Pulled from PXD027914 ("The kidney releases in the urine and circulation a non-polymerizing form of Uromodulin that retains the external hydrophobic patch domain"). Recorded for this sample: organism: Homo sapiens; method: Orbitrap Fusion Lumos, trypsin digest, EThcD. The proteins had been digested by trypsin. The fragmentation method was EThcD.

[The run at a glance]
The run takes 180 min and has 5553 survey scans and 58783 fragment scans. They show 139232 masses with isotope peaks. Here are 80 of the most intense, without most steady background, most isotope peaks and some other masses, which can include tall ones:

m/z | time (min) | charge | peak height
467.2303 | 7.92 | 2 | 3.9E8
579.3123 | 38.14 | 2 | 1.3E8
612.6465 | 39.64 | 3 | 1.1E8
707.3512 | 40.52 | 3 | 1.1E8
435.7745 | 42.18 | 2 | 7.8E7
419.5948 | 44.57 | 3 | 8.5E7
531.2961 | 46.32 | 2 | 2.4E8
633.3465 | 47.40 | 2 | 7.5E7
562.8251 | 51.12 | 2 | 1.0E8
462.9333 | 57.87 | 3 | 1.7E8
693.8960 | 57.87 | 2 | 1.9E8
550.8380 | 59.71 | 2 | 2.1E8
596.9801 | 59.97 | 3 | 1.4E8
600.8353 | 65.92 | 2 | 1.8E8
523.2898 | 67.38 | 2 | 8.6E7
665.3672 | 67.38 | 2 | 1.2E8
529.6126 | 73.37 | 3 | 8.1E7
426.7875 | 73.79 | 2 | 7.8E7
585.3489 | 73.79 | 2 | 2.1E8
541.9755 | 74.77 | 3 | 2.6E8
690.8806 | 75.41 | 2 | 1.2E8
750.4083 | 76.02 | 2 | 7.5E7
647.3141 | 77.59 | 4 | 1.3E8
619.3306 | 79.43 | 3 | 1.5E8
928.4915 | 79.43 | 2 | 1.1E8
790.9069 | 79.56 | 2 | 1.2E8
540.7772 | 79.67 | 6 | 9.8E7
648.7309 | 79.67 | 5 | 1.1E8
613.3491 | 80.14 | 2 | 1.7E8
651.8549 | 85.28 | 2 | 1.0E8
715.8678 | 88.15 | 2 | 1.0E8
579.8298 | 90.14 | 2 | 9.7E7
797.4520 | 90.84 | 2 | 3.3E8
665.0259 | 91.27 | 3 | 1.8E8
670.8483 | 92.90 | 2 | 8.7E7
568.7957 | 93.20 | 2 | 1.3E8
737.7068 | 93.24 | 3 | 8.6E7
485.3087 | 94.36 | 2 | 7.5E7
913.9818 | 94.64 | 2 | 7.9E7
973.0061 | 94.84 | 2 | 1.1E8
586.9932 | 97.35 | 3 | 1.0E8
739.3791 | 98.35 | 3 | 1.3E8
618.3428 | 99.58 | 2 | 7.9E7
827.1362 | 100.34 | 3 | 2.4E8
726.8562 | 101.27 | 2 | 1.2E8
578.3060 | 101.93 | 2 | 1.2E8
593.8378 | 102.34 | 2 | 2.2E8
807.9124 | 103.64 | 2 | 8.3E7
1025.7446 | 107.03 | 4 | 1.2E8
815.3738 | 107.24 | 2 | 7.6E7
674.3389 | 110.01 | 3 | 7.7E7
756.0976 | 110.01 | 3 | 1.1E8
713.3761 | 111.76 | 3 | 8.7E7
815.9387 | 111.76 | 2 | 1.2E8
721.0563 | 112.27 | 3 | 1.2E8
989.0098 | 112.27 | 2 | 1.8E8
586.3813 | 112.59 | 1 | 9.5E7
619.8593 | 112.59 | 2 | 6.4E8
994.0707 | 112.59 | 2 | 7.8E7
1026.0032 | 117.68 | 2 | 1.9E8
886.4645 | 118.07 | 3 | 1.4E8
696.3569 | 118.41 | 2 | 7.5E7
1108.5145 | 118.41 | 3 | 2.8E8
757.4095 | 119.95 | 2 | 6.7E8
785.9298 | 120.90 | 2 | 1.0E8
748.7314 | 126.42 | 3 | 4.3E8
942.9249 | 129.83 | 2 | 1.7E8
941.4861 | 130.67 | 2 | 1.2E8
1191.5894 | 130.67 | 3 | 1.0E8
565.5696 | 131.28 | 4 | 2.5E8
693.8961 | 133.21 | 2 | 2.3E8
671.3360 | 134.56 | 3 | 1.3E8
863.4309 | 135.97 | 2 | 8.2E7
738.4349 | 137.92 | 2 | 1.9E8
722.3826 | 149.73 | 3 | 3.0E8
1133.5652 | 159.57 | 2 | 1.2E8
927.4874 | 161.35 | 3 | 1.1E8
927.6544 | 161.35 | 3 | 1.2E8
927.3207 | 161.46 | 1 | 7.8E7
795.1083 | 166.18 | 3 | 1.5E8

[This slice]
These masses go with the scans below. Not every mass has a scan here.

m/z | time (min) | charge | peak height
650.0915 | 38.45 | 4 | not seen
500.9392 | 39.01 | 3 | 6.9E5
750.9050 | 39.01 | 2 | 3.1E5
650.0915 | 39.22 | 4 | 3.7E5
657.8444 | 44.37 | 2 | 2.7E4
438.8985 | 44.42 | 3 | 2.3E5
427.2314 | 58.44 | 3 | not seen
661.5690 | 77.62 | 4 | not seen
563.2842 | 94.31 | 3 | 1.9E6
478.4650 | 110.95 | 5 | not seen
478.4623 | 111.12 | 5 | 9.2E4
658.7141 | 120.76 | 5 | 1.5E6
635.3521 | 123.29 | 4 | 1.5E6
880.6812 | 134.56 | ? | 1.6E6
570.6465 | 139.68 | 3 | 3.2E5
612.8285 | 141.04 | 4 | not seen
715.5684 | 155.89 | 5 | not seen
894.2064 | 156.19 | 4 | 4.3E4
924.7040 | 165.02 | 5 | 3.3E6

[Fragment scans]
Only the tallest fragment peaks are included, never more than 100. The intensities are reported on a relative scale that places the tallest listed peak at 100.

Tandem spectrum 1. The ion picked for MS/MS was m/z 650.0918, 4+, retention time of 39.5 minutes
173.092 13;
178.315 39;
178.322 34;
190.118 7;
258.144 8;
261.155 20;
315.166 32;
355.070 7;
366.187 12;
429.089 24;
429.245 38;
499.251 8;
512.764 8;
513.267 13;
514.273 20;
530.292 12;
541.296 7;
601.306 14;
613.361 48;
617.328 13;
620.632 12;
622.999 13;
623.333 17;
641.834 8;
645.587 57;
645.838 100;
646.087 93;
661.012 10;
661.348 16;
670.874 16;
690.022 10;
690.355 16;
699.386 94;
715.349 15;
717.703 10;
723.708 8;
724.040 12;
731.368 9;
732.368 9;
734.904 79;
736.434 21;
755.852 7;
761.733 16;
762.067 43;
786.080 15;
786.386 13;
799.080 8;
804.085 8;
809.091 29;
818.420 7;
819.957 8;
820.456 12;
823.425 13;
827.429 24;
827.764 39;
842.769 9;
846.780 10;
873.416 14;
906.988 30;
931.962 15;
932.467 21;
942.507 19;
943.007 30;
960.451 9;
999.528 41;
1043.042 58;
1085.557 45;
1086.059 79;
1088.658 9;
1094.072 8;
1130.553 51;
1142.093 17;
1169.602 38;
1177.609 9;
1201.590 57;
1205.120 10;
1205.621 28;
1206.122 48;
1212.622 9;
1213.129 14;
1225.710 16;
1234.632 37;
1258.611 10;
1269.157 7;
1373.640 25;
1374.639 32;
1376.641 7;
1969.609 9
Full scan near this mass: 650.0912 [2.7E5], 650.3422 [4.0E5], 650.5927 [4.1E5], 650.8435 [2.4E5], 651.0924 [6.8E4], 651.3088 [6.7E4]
Annotated peaks: {"429.245": "y4", "530.292": "y5 +T", "617.328": "y6 +S", "731.368": "y7 +N", "366.187": "y7^2", "1142.093": "y23^2", "761.733": "y23^3", "1177.609": "y24^2 +A", "1213.129": "y25^2 +A", "809.091": "y25^3", "514.273": "z5", "601.306": "z6 +S", "715.349": "z7 +N", "786.386": "z8 +A", "873.416": "z9 +S", "960.451": "z10 +S", "1130.553": "z12 +AV", "1201.590": "z13 +A", "1258.611": "z14 +G", "1373.640": "z15 +D", "755.852": "z16^2 +H", "931.962": "z19^2 +RPV", "1085.557": "z22^2 +LPP", "724.040": "z22^3", "1169.602": "z24^2 +AP", "1205.120": "z25^2 +A", "827.429": "z26^3 +A", "173.092": "b2 +TA", "315.166": "b4 +AA", "541.296": "b17^3", "622.999": "b20^3 +SSA", "661.012": "b21^3 +N", "690.022": "b22^3 +S", "723.708": "b23^3 +T", "190.118": "c2 +TA", "261.155": "c3 +A", "736.434": "c8", "1088.658": "c11 +RPV", "1225.710": "c12 +H", "613.361": "c12^2", "670.874": "c13^2 +D", "699.386": "c14^2 +G", "734.904": "c15^2 +A", "819.957": "c17^2 +AV", "906.988": "c19^2 +SS", "942.507": "c20^2 +A", "999.528": "c21^2 +N", "1043.042": "c22^2 +S", "1206.122": "c25^2 +TPQ", "1234.632": "c26^2 +G", "823.425": "c26^3", "513.267": "y5-17", "1374.639": "z15+1", "645.587": "parent-18^4", "645.838": "parent-17^4", "258.144": "int AVS", "623.333": "b20^3 iso1", "646.087": "parent-17^4 iso1", "661.348": "b21^3 iso1", "690.355": "b22^3 iso1", "762.067": "y23^3 iso1", "820.456": "c17^2 iso1", "827.764": "z26^3 iso1", "932.467": "z19^2 iso1", "943.007": "c20^2 iso1", "1086.059": "z22^2 iso1", "1205.621": "z25^2 iso1"}
Shortlist: {"TAAAPLPPRPVHDGAAVSSANSTPQGK": "99%"}

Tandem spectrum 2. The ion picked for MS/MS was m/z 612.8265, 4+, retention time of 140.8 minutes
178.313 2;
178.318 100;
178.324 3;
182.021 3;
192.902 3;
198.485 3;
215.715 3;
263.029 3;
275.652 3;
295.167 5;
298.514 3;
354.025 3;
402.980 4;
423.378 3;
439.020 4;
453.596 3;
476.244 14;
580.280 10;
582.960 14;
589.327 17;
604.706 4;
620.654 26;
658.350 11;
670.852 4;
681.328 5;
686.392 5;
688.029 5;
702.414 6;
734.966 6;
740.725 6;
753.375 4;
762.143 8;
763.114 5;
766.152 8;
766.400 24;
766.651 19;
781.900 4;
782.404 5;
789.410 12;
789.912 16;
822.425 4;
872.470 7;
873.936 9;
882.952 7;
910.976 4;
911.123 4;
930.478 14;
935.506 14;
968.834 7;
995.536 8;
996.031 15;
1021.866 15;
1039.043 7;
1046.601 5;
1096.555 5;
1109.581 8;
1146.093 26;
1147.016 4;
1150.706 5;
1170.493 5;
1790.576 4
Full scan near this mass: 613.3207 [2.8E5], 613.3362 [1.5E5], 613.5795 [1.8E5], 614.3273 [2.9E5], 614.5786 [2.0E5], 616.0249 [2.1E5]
Annotated peaks: {"476.244": "y4", "589.327": "y5 +I", "295.167": "y5^2", "702.414": "y6 +L", "686.392": "z6", "872.470": "z7 +W", "935.506": "z15^2", "1109.581": "z18^2 +NPH", "873.936": "b14^2", "582.960": "b14^3", "930.478": "b15^2 +L", "620.654": "b15^3", "658.350": "b16^3 +I", "580.280": "c5", "681.328": "c6 +T", "789.410": "c13^2", "995.536": "c16^2 +WLI", "1039.043": "c17^2 +S", "1096.555": "c18^2 +D", "1146.093": "c19^2 +V", "789.912": "c13^2 iso1", "996.031": "c16^2 iso1"}
Shortlist: {"VDNPHTKPLPFWQWLISDVR": "99%"}

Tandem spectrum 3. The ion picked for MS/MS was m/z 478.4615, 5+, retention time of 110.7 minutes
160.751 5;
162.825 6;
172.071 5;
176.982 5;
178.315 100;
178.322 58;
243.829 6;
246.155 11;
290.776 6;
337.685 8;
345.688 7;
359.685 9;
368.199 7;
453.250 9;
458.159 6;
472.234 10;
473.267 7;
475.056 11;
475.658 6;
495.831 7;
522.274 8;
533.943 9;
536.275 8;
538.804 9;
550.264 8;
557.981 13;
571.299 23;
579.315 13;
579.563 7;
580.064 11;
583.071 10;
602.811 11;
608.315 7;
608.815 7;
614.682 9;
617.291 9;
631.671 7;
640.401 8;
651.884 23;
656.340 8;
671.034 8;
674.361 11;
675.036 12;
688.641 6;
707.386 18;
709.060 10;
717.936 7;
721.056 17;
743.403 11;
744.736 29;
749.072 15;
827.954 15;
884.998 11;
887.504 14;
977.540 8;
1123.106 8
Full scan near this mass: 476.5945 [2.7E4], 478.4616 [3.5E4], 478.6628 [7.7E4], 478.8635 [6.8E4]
Annotated peaks: {"246.155": "y2 +AR", "617.291": "z5", "608.315": "z10^2", "707.386": "z12^2 +VV", "827.954": "z15^2 +GLA", "359.685": "b7^2", "368.199": "c7^2", "453.250": "c9^2 +GL", "651.884": "c13^2", "473.267": "c14^3 +D", "675.036": "c19^3", "475.056": "parent-17^5", "608.815": "z10^2 iso1"}
Shortlist: {"QHPGQGIGLAVVKDIIESYHAR": "90%"}

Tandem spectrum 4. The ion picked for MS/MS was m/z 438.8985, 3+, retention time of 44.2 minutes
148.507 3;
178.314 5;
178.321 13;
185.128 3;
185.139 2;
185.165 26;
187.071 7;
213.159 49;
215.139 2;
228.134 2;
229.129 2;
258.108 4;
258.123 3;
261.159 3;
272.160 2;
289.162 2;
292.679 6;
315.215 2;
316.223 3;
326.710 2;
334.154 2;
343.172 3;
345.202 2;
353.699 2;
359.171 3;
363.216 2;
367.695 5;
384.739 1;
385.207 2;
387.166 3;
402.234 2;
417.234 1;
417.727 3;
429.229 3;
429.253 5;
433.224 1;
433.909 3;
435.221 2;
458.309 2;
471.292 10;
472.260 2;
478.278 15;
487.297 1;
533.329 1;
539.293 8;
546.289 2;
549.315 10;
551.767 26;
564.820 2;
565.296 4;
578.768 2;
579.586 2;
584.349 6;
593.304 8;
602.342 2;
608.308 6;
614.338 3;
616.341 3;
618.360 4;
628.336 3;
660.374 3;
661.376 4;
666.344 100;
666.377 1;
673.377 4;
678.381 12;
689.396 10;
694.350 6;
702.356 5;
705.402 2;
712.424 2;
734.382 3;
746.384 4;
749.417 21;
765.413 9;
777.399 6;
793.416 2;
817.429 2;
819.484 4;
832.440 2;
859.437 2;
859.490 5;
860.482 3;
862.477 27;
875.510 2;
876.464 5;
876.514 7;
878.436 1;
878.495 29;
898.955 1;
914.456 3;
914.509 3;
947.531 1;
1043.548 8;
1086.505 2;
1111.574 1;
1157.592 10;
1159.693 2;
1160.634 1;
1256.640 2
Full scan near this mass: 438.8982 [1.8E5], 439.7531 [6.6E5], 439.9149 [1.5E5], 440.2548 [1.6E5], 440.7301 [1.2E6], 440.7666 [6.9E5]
Annotated peaks: {"289.162": "y2 +NR", "793.416": "y6", "551.767": "y9^2 +DGH", "608.308": "y10^2 +L", "614.338": "z5", "777.399": "z6 +Y", "914.456": "z7 +H", "1086.505": "z9 +DG", "213.159": "b2 +VL", "385.207": "b4 +DG", "343.172": "b6^2 +HY", "402.234": "c4", "539.293": "c5 +H", "702.356": "c6 +Y", "914.509": "c8 +LV", "1043.548": "c9 +E", "1157.592": "c10 +N", "185.165": "a2", "433.224": "parent-17^3"}
Shortlist: {"VLDGHYLVENR": "99%"}
Another precursor seems to contribute: ADAFPNLK [z=2] - b2 187.071, b3 258.108, y4 471.292, y5 618.360, y6 689.396

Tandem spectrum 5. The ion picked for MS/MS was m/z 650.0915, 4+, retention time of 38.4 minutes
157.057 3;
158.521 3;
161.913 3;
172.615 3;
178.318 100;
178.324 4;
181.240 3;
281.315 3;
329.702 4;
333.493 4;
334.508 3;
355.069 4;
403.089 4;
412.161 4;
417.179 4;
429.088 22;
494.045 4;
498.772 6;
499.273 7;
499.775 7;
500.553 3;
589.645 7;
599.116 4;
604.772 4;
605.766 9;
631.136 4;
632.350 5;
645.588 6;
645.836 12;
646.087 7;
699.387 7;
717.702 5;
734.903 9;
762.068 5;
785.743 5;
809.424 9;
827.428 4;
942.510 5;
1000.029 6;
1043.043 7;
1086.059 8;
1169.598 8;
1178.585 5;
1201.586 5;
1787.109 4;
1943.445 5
Same precursor as scan 1. Shared peaks include that scan's c14^2, c15^2, c20^2, c22^2, z13, z24^2 and z26^3.
Annotated peaks: {"1201.586": "z13", "1169.598": "z24^2", "827.428": "z26^3 +AA", "699.387": "c14^2", "734.903": "c15^2 +A", "942.510": "c20^2", "1043.043": "c22^2 +NS", "645.588": "parent-18^4", "645.836": "parent-17^4", "646.087": "parent-17^4 iso1"}
Shortlist: {"TAAAPLPPRPVHDGAAVSSANSTPQGK": "60%"}

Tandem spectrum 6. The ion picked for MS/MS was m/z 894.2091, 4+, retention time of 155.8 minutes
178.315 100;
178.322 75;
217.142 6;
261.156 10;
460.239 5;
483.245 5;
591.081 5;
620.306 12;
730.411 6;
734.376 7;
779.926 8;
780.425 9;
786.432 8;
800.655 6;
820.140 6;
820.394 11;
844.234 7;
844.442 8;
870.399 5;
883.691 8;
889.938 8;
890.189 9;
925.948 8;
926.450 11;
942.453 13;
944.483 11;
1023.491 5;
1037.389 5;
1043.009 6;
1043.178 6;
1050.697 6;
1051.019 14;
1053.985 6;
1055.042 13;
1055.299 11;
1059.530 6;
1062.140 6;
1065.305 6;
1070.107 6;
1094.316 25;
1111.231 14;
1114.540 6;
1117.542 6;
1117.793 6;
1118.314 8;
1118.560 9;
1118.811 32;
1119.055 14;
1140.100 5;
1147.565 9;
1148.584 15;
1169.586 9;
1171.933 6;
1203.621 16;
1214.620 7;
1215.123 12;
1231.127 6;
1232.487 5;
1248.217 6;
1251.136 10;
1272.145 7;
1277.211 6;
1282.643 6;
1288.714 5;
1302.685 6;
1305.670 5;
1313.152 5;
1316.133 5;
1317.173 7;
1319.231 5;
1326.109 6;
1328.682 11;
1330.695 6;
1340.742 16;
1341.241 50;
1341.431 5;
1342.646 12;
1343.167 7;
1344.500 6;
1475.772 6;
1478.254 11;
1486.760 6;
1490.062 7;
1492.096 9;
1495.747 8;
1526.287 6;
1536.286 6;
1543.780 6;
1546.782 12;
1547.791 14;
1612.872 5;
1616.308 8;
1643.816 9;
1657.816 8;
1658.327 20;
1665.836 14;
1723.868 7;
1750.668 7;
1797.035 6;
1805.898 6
Annotated peaks: {"844.442": "y8", "1665.836": "y31^2", "483.245": "z5", "942.453": "z9", "1169.586": "z11 +NI", "734.376": "z14^2 +VAQ", "820.394": "z16^2 +DG", "925.948": "z18^2 +NP", "1051.019": "z20^2 +HI", "1214.620": "z23^2 +LIT", "1272.145": "z24^2 +D", "1328.682": "z25^2 +L", "1478.254": "z28^2 +ELG", "1657.816": "z31^2 +MVE", "261.156": "c2 +DK", "620.306": "c5 +MVE", "460.239": "c8^2 +ELG", "1147.565": "c10 +LD", "1203.621": "c22^2", "1317.173": "c24^2 +NI", "1546.782": "c28^2", "1643.816": "c30^2 +HG", "889.938": "parent-17^4", "890.189": "parent-17^4 iso1", "926.450": "z18^2 iso1", "1215.123": "z23^2 iso1", "1658.327": "z31^2 iso1"}
Shortlist: {"DKMVEELGLDLITHINPDGVAQNINPFTHGSAK": "90%"}

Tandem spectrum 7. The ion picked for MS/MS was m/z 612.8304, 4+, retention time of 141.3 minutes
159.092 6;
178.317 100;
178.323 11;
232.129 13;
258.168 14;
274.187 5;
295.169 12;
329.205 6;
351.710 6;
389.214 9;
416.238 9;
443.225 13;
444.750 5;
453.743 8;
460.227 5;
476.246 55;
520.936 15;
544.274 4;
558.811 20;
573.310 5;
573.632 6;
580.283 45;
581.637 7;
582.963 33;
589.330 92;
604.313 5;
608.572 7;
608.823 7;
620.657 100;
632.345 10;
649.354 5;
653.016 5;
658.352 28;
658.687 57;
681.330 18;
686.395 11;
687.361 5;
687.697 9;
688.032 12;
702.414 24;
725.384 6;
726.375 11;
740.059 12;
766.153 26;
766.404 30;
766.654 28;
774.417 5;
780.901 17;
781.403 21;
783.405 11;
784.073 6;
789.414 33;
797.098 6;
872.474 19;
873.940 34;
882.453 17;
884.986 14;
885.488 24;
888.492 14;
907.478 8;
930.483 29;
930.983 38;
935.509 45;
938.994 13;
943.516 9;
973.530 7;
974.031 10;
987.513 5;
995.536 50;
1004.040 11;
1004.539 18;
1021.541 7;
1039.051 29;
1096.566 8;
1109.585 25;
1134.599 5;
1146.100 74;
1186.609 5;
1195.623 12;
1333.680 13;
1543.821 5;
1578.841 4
The same precursor as scan 2 and at about the same time. Shared peaks include scan 2's y4, y5, y5^2, y6, z6, z7, z15^2 and z18^2.
Annotated peaks: {"274.187": "y2 +VR", "389.214": "y3 +D", "476.246": "y4 +S", "589.330": "y5 +I", "295.169": "y5^2", "702.414": "y6 +L", "351.710": "y6^2", "888.492": "y7 +W", "444.750": "y7^2", "943.516": "y15^2", "258.168": "z2 +VR", "460.227": "z4 +SD", "573.310": "z5 +I", "686.395": "z6 +L", "872.474": "z7 +W", "1186.609": "z9 +WQ", "1333.680": "z10 +F", "1543.821": "z12 +LP", "884.986": "z14^2 +KP", "935.509": "z15^2 +T", "1004.040": "z16^2 +H", "1109.585": "z18^2 +NP", "740.059": "z18^3", "780.901": "b13^2", "520.936": "b13^3", "873.940": "b14^2 +W", "582.963": "b14^3", "930.483": "b15^2 +L", "620.657": "b15^3", "658.352": "b16^3 +I", "687.361": "b17^3 +S", "232.129": "c2 +VD", "443.225": "c4 +NP", "580.283": "c5 +H", "681.330": "c6 +T", "453.743": "c8^2 +KP", "558.811": "c10^2 +LP", "632.345": "c11^2 +F", "725.384": "c12^2 +W", "789.414": "c13^2 +Q", "882.453": "c14^2 +W", "938.994": "c15^2 +L", "995.536": "c16^2 +I", "1039.051": "c17^2 +S", "1096.566": "c18^2 +D", "1146.100": "c19^2 +V", "1021.541": "b17-18^2", "608.572": "parent-17^4", "159.092": "immonium W", "608.823": "parent-17^4 iso1", "658.687": "b16^3 iso1", "687.697": "b17^3 iso1", "688.032": "b17^3 iso2", "781.403": "b13^2 iso1", "885.488": "z14^2 iso1", "930.983": "b15^2 iso1", "1004.539": "z16^2 iso1"}
Shortlist: {"VDNPHTKPLPFWQWLISDVR": "90%"}

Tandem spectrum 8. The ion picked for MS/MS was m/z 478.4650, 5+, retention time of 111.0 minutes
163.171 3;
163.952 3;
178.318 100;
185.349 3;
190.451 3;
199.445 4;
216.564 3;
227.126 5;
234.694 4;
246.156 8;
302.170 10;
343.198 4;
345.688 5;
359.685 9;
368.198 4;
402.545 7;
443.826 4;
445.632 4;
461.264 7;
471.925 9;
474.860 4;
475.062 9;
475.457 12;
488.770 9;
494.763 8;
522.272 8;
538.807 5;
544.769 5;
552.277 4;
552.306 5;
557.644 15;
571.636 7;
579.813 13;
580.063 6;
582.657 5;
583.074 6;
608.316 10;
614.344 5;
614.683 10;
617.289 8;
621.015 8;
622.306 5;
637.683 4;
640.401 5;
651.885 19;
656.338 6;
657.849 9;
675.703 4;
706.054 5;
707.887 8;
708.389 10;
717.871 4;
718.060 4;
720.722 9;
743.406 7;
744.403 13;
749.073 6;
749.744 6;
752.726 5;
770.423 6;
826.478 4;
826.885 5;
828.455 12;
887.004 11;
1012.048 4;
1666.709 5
The same precursor as scan 3 and at about the same time. Recurring here: that scan's b7^2, c7^2, c13^2, y2, z5 and z10^2.
Annotated peaks: {"246.156": "y2 +AR", "494.763": "y8^2", "552.277": "y9^2 +D", "557.644": "y15^3", "614.344": "y17^3 +GI", "708.389": "y20^3 +PGQ", "617.289": "z5", "608.316": "z10^2", "657.849": "z11^2 +V", "471.925": "z12^3 +V", "552.306": "z15^3 +GLA", "359.685": "b7^2", "622.306": "c6", "368.198": "c7^2 +I", "488.770": "c10^2 +GLA", "651.885": "c13^2 +VVK", "887.004": "c17^2", "1012.048": "c19^2 +SY", "720.722": "c20^3 +H", "744.403": "c21^3 +A", "474.860": "parent-18^5", "343.198": "int VKD", "475.062": "parent-18^5 iso1", "614.683": "y17^3 iso1"}
Shortlist: {"QHPGQGIGLAVVKDIIESYHAR": "90%"}

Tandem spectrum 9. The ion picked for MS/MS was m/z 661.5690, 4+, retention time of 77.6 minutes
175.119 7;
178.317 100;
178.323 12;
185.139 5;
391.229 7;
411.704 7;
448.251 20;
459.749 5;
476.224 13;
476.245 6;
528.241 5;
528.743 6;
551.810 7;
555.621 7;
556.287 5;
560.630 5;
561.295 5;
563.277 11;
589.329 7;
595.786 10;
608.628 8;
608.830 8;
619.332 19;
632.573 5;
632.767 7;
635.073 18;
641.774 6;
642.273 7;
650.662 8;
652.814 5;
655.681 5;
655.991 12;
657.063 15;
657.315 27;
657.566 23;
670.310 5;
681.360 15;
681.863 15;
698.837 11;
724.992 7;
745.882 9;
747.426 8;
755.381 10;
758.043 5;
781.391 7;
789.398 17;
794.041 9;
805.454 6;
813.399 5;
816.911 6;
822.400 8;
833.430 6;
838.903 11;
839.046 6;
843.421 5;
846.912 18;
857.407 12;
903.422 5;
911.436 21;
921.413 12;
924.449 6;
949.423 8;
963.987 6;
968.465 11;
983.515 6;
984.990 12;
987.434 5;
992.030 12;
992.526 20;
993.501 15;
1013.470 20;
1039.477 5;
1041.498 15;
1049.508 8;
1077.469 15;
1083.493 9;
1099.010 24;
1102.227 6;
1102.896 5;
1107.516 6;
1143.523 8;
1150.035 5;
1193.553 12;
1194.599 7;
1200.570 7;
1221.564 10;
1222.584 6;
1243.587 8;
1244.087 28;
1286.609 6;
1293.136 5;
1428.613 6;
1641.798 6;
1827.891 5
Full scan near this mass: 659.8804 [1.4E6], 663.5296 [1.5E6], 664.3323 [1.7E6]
Annotated peaks: no ion series assigned
Shortlist: none found

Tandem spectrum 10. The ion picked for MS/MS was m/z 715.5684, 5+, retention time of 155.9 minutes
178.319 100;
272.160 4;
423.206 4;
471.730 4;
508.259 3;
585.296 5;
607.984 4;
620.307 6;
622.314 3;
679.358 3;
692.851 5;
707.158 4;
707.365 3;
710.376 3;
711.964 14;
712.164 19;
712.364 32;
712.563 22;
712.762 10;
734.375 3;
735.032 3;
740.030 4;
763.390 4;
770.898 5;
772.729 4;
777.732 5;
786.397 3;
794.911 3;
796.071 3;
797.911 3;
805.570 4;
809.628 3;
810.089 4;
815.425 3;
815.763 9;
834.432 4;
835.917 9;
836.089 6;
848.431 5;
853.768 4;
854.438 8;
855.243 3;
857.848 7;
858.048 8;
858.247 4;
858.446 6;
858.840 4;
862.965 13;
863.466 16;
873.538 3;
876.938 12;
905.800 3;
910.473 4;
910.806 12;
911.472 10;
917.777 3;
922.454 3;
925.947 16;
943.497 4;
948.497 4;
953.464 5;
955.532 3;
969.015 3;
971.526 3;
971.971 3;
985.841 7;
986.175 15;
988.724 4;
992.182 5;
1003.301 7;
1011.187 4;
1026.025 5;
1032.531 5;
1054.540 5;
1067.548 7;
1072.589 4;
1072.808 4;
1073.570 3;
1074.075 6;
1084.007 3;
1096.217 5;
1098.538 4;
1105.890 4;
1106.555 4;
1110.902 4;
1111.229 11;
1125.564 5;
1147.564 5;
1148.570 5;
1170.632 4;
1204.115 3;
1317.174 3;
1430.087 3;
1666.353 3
Same neutral mass as scan 6, in a different charge state and at about the same time. The peaks in common include scan 6's c5, c10, c24^2, z14^2 and z18^2.
Annotated peaks: {"692.851": "y13^2", "770.898": "y15^2 +GV", "876.938": "y17^2 +PD", "740.030": "y21^3", "777.732": "y22^3 +I", "815.425": "y23^3 +L", "853.768": "y24^3 +D", "910.473": "y26^3 +GL", "1110.902": "y31^3", "471.730": "z9^2", "585.296": "z11^2 +NI", "734.375": "z14^2 +VAQ", "925.947": "z18^2", "810.089": "z23^3", "848.431": "z24^3 +D", "985.841": "z28^3", "423.206": "b7^2", "508.259": "b9^2 +GL", "622.314": "b11^2 +DL", "797.911": "b14^2 +ITH", "911.472": "b16^2 +IN", "607.984": "b16^3", "620.307": "c5", "1032.531": "c9", "1147.564": "c10 +D", "862.965": "c15^2", "1026.025": "c18^2 +NPD", "1054.540": "c19^2 +G", "1317.174": "c24^2", "1096.217": "c30^3", "711.964": "parent-18^5", "712.164": "parent-17^5", "712.364": "parent-17^5 iso1", "712.563": "parent-17^5 iso2", "712.762": "parent-17^5 iso3", "815.763": "y23^3 iso1", "863.466": "c15^2 iso1", "910.806": "y26^3 iso1", "986.175": "z28^3 iso1", "1111.229": "y31^3 iso1", "1148.570": "c10 iso1"}
Shortlist: {"DKMVEELGLDLITHINPDGVAQNINPFTHGSAK": "99%"}

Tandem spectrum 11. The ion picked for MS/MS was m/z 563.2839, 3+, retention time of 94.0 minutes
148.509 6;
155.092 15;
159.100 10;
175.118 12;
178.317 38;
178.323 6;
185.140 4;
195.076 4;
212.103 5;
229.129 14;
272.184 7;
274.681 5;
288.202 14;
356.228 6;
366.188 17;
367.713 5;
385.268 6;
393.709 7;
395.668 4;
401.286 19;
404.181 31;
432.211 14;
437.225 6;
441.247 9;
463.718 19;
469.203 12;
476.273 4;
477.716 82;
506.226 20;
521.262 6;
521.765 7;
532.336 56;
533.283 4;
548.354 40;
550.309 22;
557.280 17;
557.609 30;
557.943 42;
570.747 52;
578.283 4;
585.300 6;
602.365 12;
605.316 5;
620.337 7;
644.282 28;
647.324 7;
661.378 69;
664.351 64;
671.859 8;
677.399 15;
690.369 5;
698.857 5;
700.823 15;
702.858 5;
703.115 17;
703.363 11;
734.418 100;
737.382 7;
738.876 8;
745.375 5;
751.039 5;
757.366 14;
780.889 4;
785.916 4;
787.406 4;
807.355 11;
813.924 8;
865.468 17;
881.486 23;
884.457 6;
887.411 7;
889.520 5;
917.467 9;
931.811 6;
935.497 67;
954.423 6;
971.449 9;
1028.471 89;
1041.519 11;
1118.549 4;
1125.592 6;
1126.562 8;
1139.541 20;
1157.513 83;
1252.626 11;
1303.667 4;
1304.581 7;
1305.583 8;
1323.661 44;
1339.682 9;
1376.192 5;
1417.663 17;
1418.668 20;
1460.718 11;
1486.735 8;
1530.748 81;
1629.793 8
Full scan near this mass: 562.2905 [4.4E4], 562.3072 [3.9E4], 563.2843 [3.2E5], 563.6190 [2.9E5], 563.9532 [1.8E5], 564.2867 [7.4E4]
Annotated peaks: {"175.118": "y1 +R", "288.202": "y2 +L", "401.286": "y3 +I", "548.354": "y4 +F", "274.681": "y4^2", "677.399": "y5 +E", "734.418": "y6 +G", "367.713": "y6^2", "881.486": "y7 +F", "441.247": "y7^2", "1041.519": "y8 +C[Carbamidomethyl]", "521.262": "y8^2", "578.283": "y9^2 +N", "1339.682": "y11 +AL", "738.876": "y12^2 +H", "787.406": "y13^2 +P", "159.100": "z1 +R", "272.184": "z2 +L", "385.268": "z3 +I", "532.336": "z4 +F", "661.378": "z5 +E", "865.468": "z7 +FG", "1139.541": "z9 +NC[Carbamidomethyl]", "1252.626": "z10 +L", "1323.661": "z11 +A", "1460.718": "z12 +H", "212.103": "b2 +NP", "533.283": "b5 +HAL", "647.324": "b6 +N", "807.355": "b7 +C[Carbamidomethyl]", "404.181": "b7^2", "954.423": "b8 +F", "477.716": "b8^2", "506.226": "b9^2 +G", "570.747": "b10^2 +E", "644.282": "b11^2 +F", "700.823": "b12^2 +I", "757.366": "b13^2 +L", "229.129": "c2 +NP", "366.188": "c3 +H", "437.225": "c4 +A", "550.309": "c5 +L", "664.351": "c6 +N", "971.449": "c8 +C[Carbamidomethyl]F", "1028.471": "c9 +G", "1157.513": "c10 +E", "1304.581": "c11 +F", "1417.663": "c12 +I", "1530.748": "c13 +L", "195.076": "b2-17", "395.668": "b7-17^2", "469.203": "b8-17^2", "557.280": "parent-18^3", "557.609": "parent-17^3", "521.765": "y8^2 iso1", "557.943": "parent-17^3 iso1", "1305.583": "c11 iso1", "1418.668": "c12 iso1"}
Shortlist: {"NPHALNC[Carbamidomethyl]FGEFILR": "99%"}

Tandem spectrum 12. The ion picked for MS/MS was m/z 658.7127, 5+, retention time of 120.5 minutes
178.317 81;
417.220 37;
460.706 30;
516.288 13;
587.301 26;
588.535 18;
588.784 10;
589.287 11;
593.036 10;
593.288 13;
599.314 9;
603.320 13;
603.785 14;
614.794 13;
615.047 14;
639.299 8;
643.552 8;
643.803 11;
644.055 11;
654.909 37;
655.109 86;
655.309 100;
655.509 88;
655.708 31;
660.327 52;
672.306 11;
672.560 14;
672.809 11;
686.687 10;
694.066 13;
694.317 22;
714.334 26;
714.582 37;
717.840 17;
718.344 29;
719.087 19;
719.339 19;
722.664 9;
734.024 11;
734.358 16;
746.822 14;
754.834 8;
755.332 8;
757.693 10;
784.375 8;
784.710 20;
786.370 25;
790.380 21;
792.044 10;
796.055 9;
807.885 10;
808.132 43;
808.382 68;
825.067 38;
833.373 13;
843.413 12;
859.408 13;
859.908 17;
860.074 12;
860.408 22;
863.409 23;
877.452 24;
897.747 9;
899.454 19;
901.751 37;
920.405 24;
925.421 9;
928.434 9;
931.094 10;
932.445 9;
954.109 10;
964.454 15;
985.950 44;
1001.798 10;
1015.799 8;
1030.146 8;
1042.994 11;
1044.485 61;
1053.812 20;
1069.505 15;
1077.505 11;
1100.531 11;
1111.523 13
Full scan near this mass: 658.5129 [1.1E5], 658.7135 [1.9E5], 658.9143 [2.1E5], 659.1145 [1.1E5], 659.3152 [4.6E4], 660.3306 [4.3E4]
Annotated peaks: {"417.220": "y3 +NQR", "516.288": "y4 +V", "603.320": "y5 +S", "718.344": "y6 +D", "833.373": "y7 +D", "920.405": "y8 +S", "460.706": "y8^2", "754.834": "y13^2", "792.044": "y20^3", "587.301": "z5", "746.822": "z13^2", "859.908": "z15^2 +LL", "928.434": "z16^2 +H", "985.950": "z17^2 +D", "859.408": "z22^3", "897.747": "z23^3 +D", "1015.799": "z27^3", "1053.812": "z28^3 +N", "790.380": "b21^3", "599.314": "c6", "714.334": "c7 +D", "932.445": "c9 +FA", "1069.505": "c10 +H", "603.785": "c11^2 +H", "660.327": "c12^2 +L", "717.840": "c13^2 +D", "786.370": "c14^2 +H", "899.454": "c16^2 +LL", "1100.531": "c19^2 +SWE", "734.024": "c19^3", "796.055": "c21^3 +SV", "825.067": "c22^3 +S", "863.409": "c23^3 +D", "901.751": "c24^3 +D", "1001.798": "c27^3 +SVN", "1044.485": "c28^3 +Q", "654.909": "parent-18^5", "655.109": "parent-17^5", "655.309": "parent-17^5 iso1", "655.509": "parent-17^5 iso2", "655.708": "parent-17^5 iso3", "734.358": "c19^3 iso1", "755.332": "y13^2 iso1", "860.408": "z15^2 iso1"}
Shortlist: {"LNAADPDFAHHLDHLLSWESVSDDSVNQR via the M+1 peak": "90%"}

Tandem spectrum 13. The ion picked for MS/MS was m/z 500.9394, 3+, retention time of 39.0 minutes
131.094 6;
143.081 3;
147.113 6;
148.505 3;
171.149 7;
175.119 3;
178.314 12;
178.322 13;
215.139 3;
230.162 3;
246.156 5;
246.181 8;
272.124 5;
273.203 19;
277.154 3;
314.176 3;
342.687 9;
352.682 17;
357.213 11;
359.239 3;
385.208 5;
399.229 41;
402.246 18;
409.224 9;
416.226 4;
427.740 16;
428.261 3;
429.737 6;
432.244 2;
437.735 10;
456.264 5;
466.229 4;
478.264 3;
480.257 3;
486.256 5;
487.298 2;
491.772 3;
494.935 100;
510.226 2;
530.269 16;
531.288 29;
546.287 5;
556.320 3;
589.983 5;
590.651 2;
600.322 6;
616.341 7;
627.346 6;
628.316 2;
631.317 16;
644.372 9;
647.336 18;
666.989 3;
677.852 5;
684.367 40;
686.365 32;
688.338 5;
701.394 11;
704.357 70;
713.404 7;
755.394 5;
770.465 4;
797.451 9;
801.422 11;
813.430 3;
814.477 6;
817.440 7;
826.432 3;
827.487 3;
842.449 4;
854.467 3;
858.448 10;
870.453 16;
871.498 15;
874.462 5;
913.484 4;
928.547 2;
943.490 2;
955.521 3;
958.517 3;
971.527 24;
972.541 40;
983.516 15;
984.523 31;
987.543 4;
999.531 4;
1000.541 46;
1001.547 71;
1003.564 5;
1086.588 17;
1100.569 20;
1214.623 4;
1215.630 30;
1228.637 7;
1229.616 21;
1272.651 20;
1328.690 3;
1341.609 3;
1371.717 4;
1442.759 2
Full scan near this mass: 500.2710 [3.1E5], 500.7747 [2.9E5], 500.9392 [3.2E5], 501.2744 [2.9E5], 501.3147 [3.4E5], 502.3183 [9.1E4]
Annotated peaks: {"147.113": "y1 +K", "246.181": "y2 +V", "432.244": "y4 +EG", "546.287": "y5 +N", "647.336": "y6 +T", "704.357": "y7 +G", "352.682": "y7^2", "817.440": "y8 +I", "409.224": "y8^2", "874.462": "y9 +G", "437.735": "y9^2", "987.543": "y10 +L", "131.094": "z1 +K", "230.162": "z2 +V", "416.226": "z4 +EG", "530.269": "z5 +N", "631.317": "z6 +T", "688.338": "z7 +G", "801.422": "z8 +I", "858.448": "z9 +G", "971.527": "z10 +L", "1100.569": "z11 +E", "1229.616": "z12 +E", "1328.690": "z13 +V", "627.346": "b5", "314.176": "b5^2", "684.367": "b6 +G", "342.687": "b6^2", "797.451": "b7 +I", "399.229": "b7^2", "854.467": "b8 +G", "427.740": "b8^2", "955.521": "b9 +T", "478.264": "b9^2", "628.316": "b12^2 +NEG", "677.852": "b13^2 +V", "273.203": "c2 +RV", "402.246": "c3 +E", "531.288": "c4 +E", "644.372": "c5 +L", "701.394": "c6 +G", "814.477": "c7 +I", "871.498": "c8 +G", "972.541": "c9 +T", "1086.588": "c10 +N", "1215.630": "c11 +E", "1272.651": "c12 +G", "1371.717": "c13 +V", "686.365": "c13^2", "1214.623": "c11-1", "494.935": "parent-18^3"}
Shortlist: {"RVEELGIGTNEGVK": "99%"}

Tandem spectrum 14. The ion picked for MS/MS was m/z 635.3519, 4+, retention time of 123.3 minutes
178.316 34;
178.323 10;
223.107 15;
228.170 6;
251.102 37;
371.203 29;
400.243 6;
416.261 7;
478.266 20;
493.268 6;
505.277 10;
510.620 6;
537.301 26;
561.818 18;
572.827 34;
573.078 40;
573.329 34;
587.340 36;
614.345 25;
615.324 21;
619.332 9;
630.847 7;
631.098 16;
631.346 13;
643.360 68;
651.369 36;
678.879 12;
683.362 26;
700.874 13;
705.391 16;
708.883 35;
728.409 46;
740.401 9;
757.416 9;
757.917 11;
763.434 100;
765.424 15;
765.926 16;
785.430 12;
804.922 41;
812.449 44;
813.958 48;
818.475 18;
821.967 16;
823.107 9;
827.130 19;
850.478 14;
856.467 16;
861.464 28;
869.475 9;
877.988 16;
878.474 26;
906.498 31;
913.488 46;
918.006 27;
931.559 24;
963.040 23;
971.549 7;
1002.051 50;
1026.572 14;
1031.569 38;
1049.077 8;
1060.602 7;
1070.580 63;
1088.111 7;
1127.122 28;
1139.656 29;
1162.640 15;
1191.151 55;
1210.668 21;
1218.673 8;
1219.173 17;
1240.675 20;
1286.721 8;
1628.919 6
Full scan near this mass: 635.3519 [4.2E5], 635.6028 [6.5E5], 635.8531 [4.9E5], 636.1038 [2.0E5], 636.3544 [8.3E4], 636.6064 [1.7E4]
Annotated peaks: {"416.261": "y4", "587.340": "y11^2", "651.369": "y12^2 +Q", "708.883": "y13^2 +D", "765.424": "y14^2 +L", "510.620": "y14^3", "821.967": "y15^2 +L", "850.478": "y16^2 +G", "763.434": "y22^3", "572.827": "y22^4", "400.243": "z4", "537.301": "z5 +H", "705.391": "z7 +AP", "818.475": "z8 +L", "931.559": "z9 +L", "1060.602": "z10 +E", "643.360": "z12^2 +QP", "700.874": "z13^2 +D", "757.416": "z14^2 +L", "813.958": "z15^2 +L", "877.988": "z17^2 +AG", "906.498": "z18^2 +G", "963.040": "z19^2 +I", "1031.569": "z20^2 +H", "1088.111": "z21^2 +I", "812.449": "z23^3 +YP", "251.102": "b2 +SY", "505.277": "b10^2", "561.818": "b11^2 +L", "619.332": "b12^2 +D", "683.362": "b13^2 +Q", "478.266": "c4", "615.324": "c5 +H", "728.409": "c6 +I", "785.430": "c7 +G", "856.467": "c8 +A", "913.488": "c9 +G", "1026.572": "c10 +L", "1139.656": "c11 +L", "740.401": "c14^2 +DQP", "804.922": "c15^2 +E", "861.464": "c16^2 +L", "918.006": "c17^2 +L", "1002.051": "c19^2 +AP", "1070.580": "c20^2 +H", "1127.122": "c21^2 +I", "1162.640": "c22^2 +A", "1191.151": "c23^2 +G", "1286.721": "z12+1", "223.107": "a2", "630.847": "parent-18^4", "631.098": "parent-17^4", "573.078": "y22^4 iso1", "573.329": "y22^4 iso2", "631.346": "parent-17^4 iso1", "757.917": "z14^2 iso1", "765.926": "y14^2 iso1"}
Shortlist: {"SYPIHIGAGLLDQPELLAPHIAGR": "99%"}

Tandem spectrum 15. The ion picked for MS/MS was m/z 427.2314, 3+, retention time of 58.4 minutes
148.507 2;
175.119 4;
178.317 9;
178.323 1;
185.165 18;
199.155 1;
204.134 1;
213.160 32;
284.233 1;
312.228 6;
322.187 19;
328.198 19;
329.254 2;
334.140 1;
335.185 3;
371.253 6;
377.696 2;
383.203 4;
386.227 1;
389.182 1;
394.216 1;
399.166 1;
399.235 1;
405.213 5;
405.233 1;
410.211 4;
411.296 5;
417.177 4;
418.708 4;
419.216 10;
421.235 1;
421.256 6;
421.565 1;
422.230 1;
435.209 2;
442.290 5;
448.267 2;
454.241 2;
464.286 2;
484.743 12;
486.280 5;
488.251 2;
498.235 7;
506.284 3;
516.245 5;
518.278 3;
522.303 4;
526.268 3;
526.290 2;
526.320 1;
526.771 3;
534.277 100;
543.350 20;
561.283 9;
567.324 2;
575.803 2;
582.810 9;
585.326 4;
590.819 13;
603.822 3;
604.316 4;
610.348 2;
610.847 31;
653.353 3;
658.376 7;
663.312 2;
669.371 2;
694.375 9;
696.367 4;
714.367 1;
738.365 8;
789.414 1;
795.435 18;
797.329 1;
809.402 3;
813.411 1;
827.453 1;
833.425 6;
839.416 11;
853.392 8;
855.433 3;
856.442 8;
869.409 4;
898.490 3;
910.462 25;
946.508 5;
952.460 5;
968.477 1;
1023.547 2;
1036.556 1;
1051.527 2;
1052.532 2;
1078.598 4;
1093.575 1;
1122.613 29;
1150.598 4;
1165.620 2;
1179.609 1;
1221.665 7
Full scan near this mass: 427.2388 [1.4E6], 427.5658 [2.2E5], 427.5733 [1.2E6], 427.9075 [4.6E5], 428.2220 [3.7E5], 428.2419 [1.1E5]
Annotated peaks: {"204.134": "y2 +GK", "464.286": "y4 +LF", "526.290": "y9^2", "335.185": "z3 +FGK", "448.267": "z4 +L", "585.326": "z5 +H", "714.367": "z6 +E", "827.453": "z7 +L", "898.490": "z8 +A", "518.278": "z9^2 +H", "383.203": "c3 +LDH", "454.241": "c4 +A", "567.324": "c5 +L", "696.367": "c6 +E", "833.425": "c7 +H", "946.508": "c8 +L", "1093.575": "c9 +F", "1150.598": "c10 +G", "575.803": "c10^2", "1036.556": "z9+1"}
Shortlist: {"LDHALEHLFGK": "90%"}
Another precursor seems to contribute: VLVVDDHDLVR [z=3] - y1 175.119, b2 213.160, b3 312.228, b4 411.296, b5 526.320, y7 869.409, y8 968.477

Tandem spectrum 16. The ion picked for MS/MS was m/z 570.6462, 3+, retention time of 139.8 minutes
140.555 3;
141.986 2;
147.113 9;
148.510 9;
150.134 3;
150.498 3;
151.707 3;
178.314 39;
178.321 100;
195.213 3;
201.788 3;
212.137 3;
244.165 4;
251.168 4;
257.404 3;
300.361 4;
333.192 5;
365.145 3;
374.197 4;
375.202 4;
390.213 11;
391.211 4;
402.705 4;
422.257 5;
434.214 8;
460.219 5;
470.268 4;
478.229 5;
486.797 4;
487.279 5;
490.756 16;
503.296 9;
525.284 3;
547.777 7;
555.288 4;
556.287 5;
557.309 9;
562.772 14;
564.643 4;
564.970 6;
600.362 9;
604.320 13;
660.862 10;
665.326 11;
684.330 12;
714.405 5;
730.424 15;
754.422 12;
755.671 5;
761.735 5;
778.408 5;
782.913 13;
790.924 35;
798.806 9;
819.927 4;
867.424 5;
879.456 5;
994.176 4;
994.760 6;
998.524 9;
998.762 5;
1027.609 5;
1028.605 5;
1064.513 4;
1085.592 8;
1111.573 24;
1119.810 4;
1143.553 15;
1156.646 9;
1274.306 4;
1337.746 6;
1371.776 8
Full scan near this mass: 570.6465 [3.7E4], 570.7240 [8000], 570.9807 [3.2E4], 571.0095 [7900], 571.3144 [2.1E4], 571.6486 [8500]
Annotated peaks: no ion series assigned
Shortlist: no reliable match

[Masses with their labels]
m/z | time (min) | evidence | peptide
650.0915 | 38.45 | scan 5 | TAAAPLPPRPVHDGAAVSSANSTPQGK (uncertain)
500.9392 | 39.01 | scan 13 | RVEELGIGTNEGVK
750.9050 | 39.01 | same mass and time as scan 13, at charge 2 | RVEELGIGTNEGVK
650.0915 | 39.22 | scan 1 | TAAAPLPPRPVHDGAAVSSANSTPQGK
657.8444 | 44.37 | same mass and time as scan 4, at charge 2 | VLDGHYLVENR
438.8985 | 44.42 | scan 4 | VLDGHYLVENR
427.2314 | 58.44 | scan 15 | LDHALEHLFGK
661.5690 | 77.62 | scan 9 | not assigned
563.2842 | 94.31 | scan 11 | NPHALNC[Carbamidomethyl]FGEFILR
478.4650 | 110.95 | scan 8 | QHPGQGIGLAVVKDIIESYHAR
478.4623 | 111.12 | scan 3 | QHPGQGIGLAVVKDIIESYHAR
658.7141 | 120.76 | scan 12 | LNAADPDFAHHLDHLLSWESVSDDSVNQR via the M+1 peak
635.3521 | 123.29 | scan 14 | SYPIHIGAGLLDQPELLAPHIAGR
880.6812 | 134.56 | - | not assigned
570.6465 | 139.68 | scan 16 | not assigned
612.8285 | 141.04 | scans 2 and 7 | VDNPHTKPLPFWQWLISDVR
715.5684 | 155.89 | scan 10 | DKMVEELGLDLITHINPDGVAQNINPFTHGSAK
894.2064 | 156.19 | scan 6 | DKMVEELGLDLITHINPDGVAQNINPFTHGSAK
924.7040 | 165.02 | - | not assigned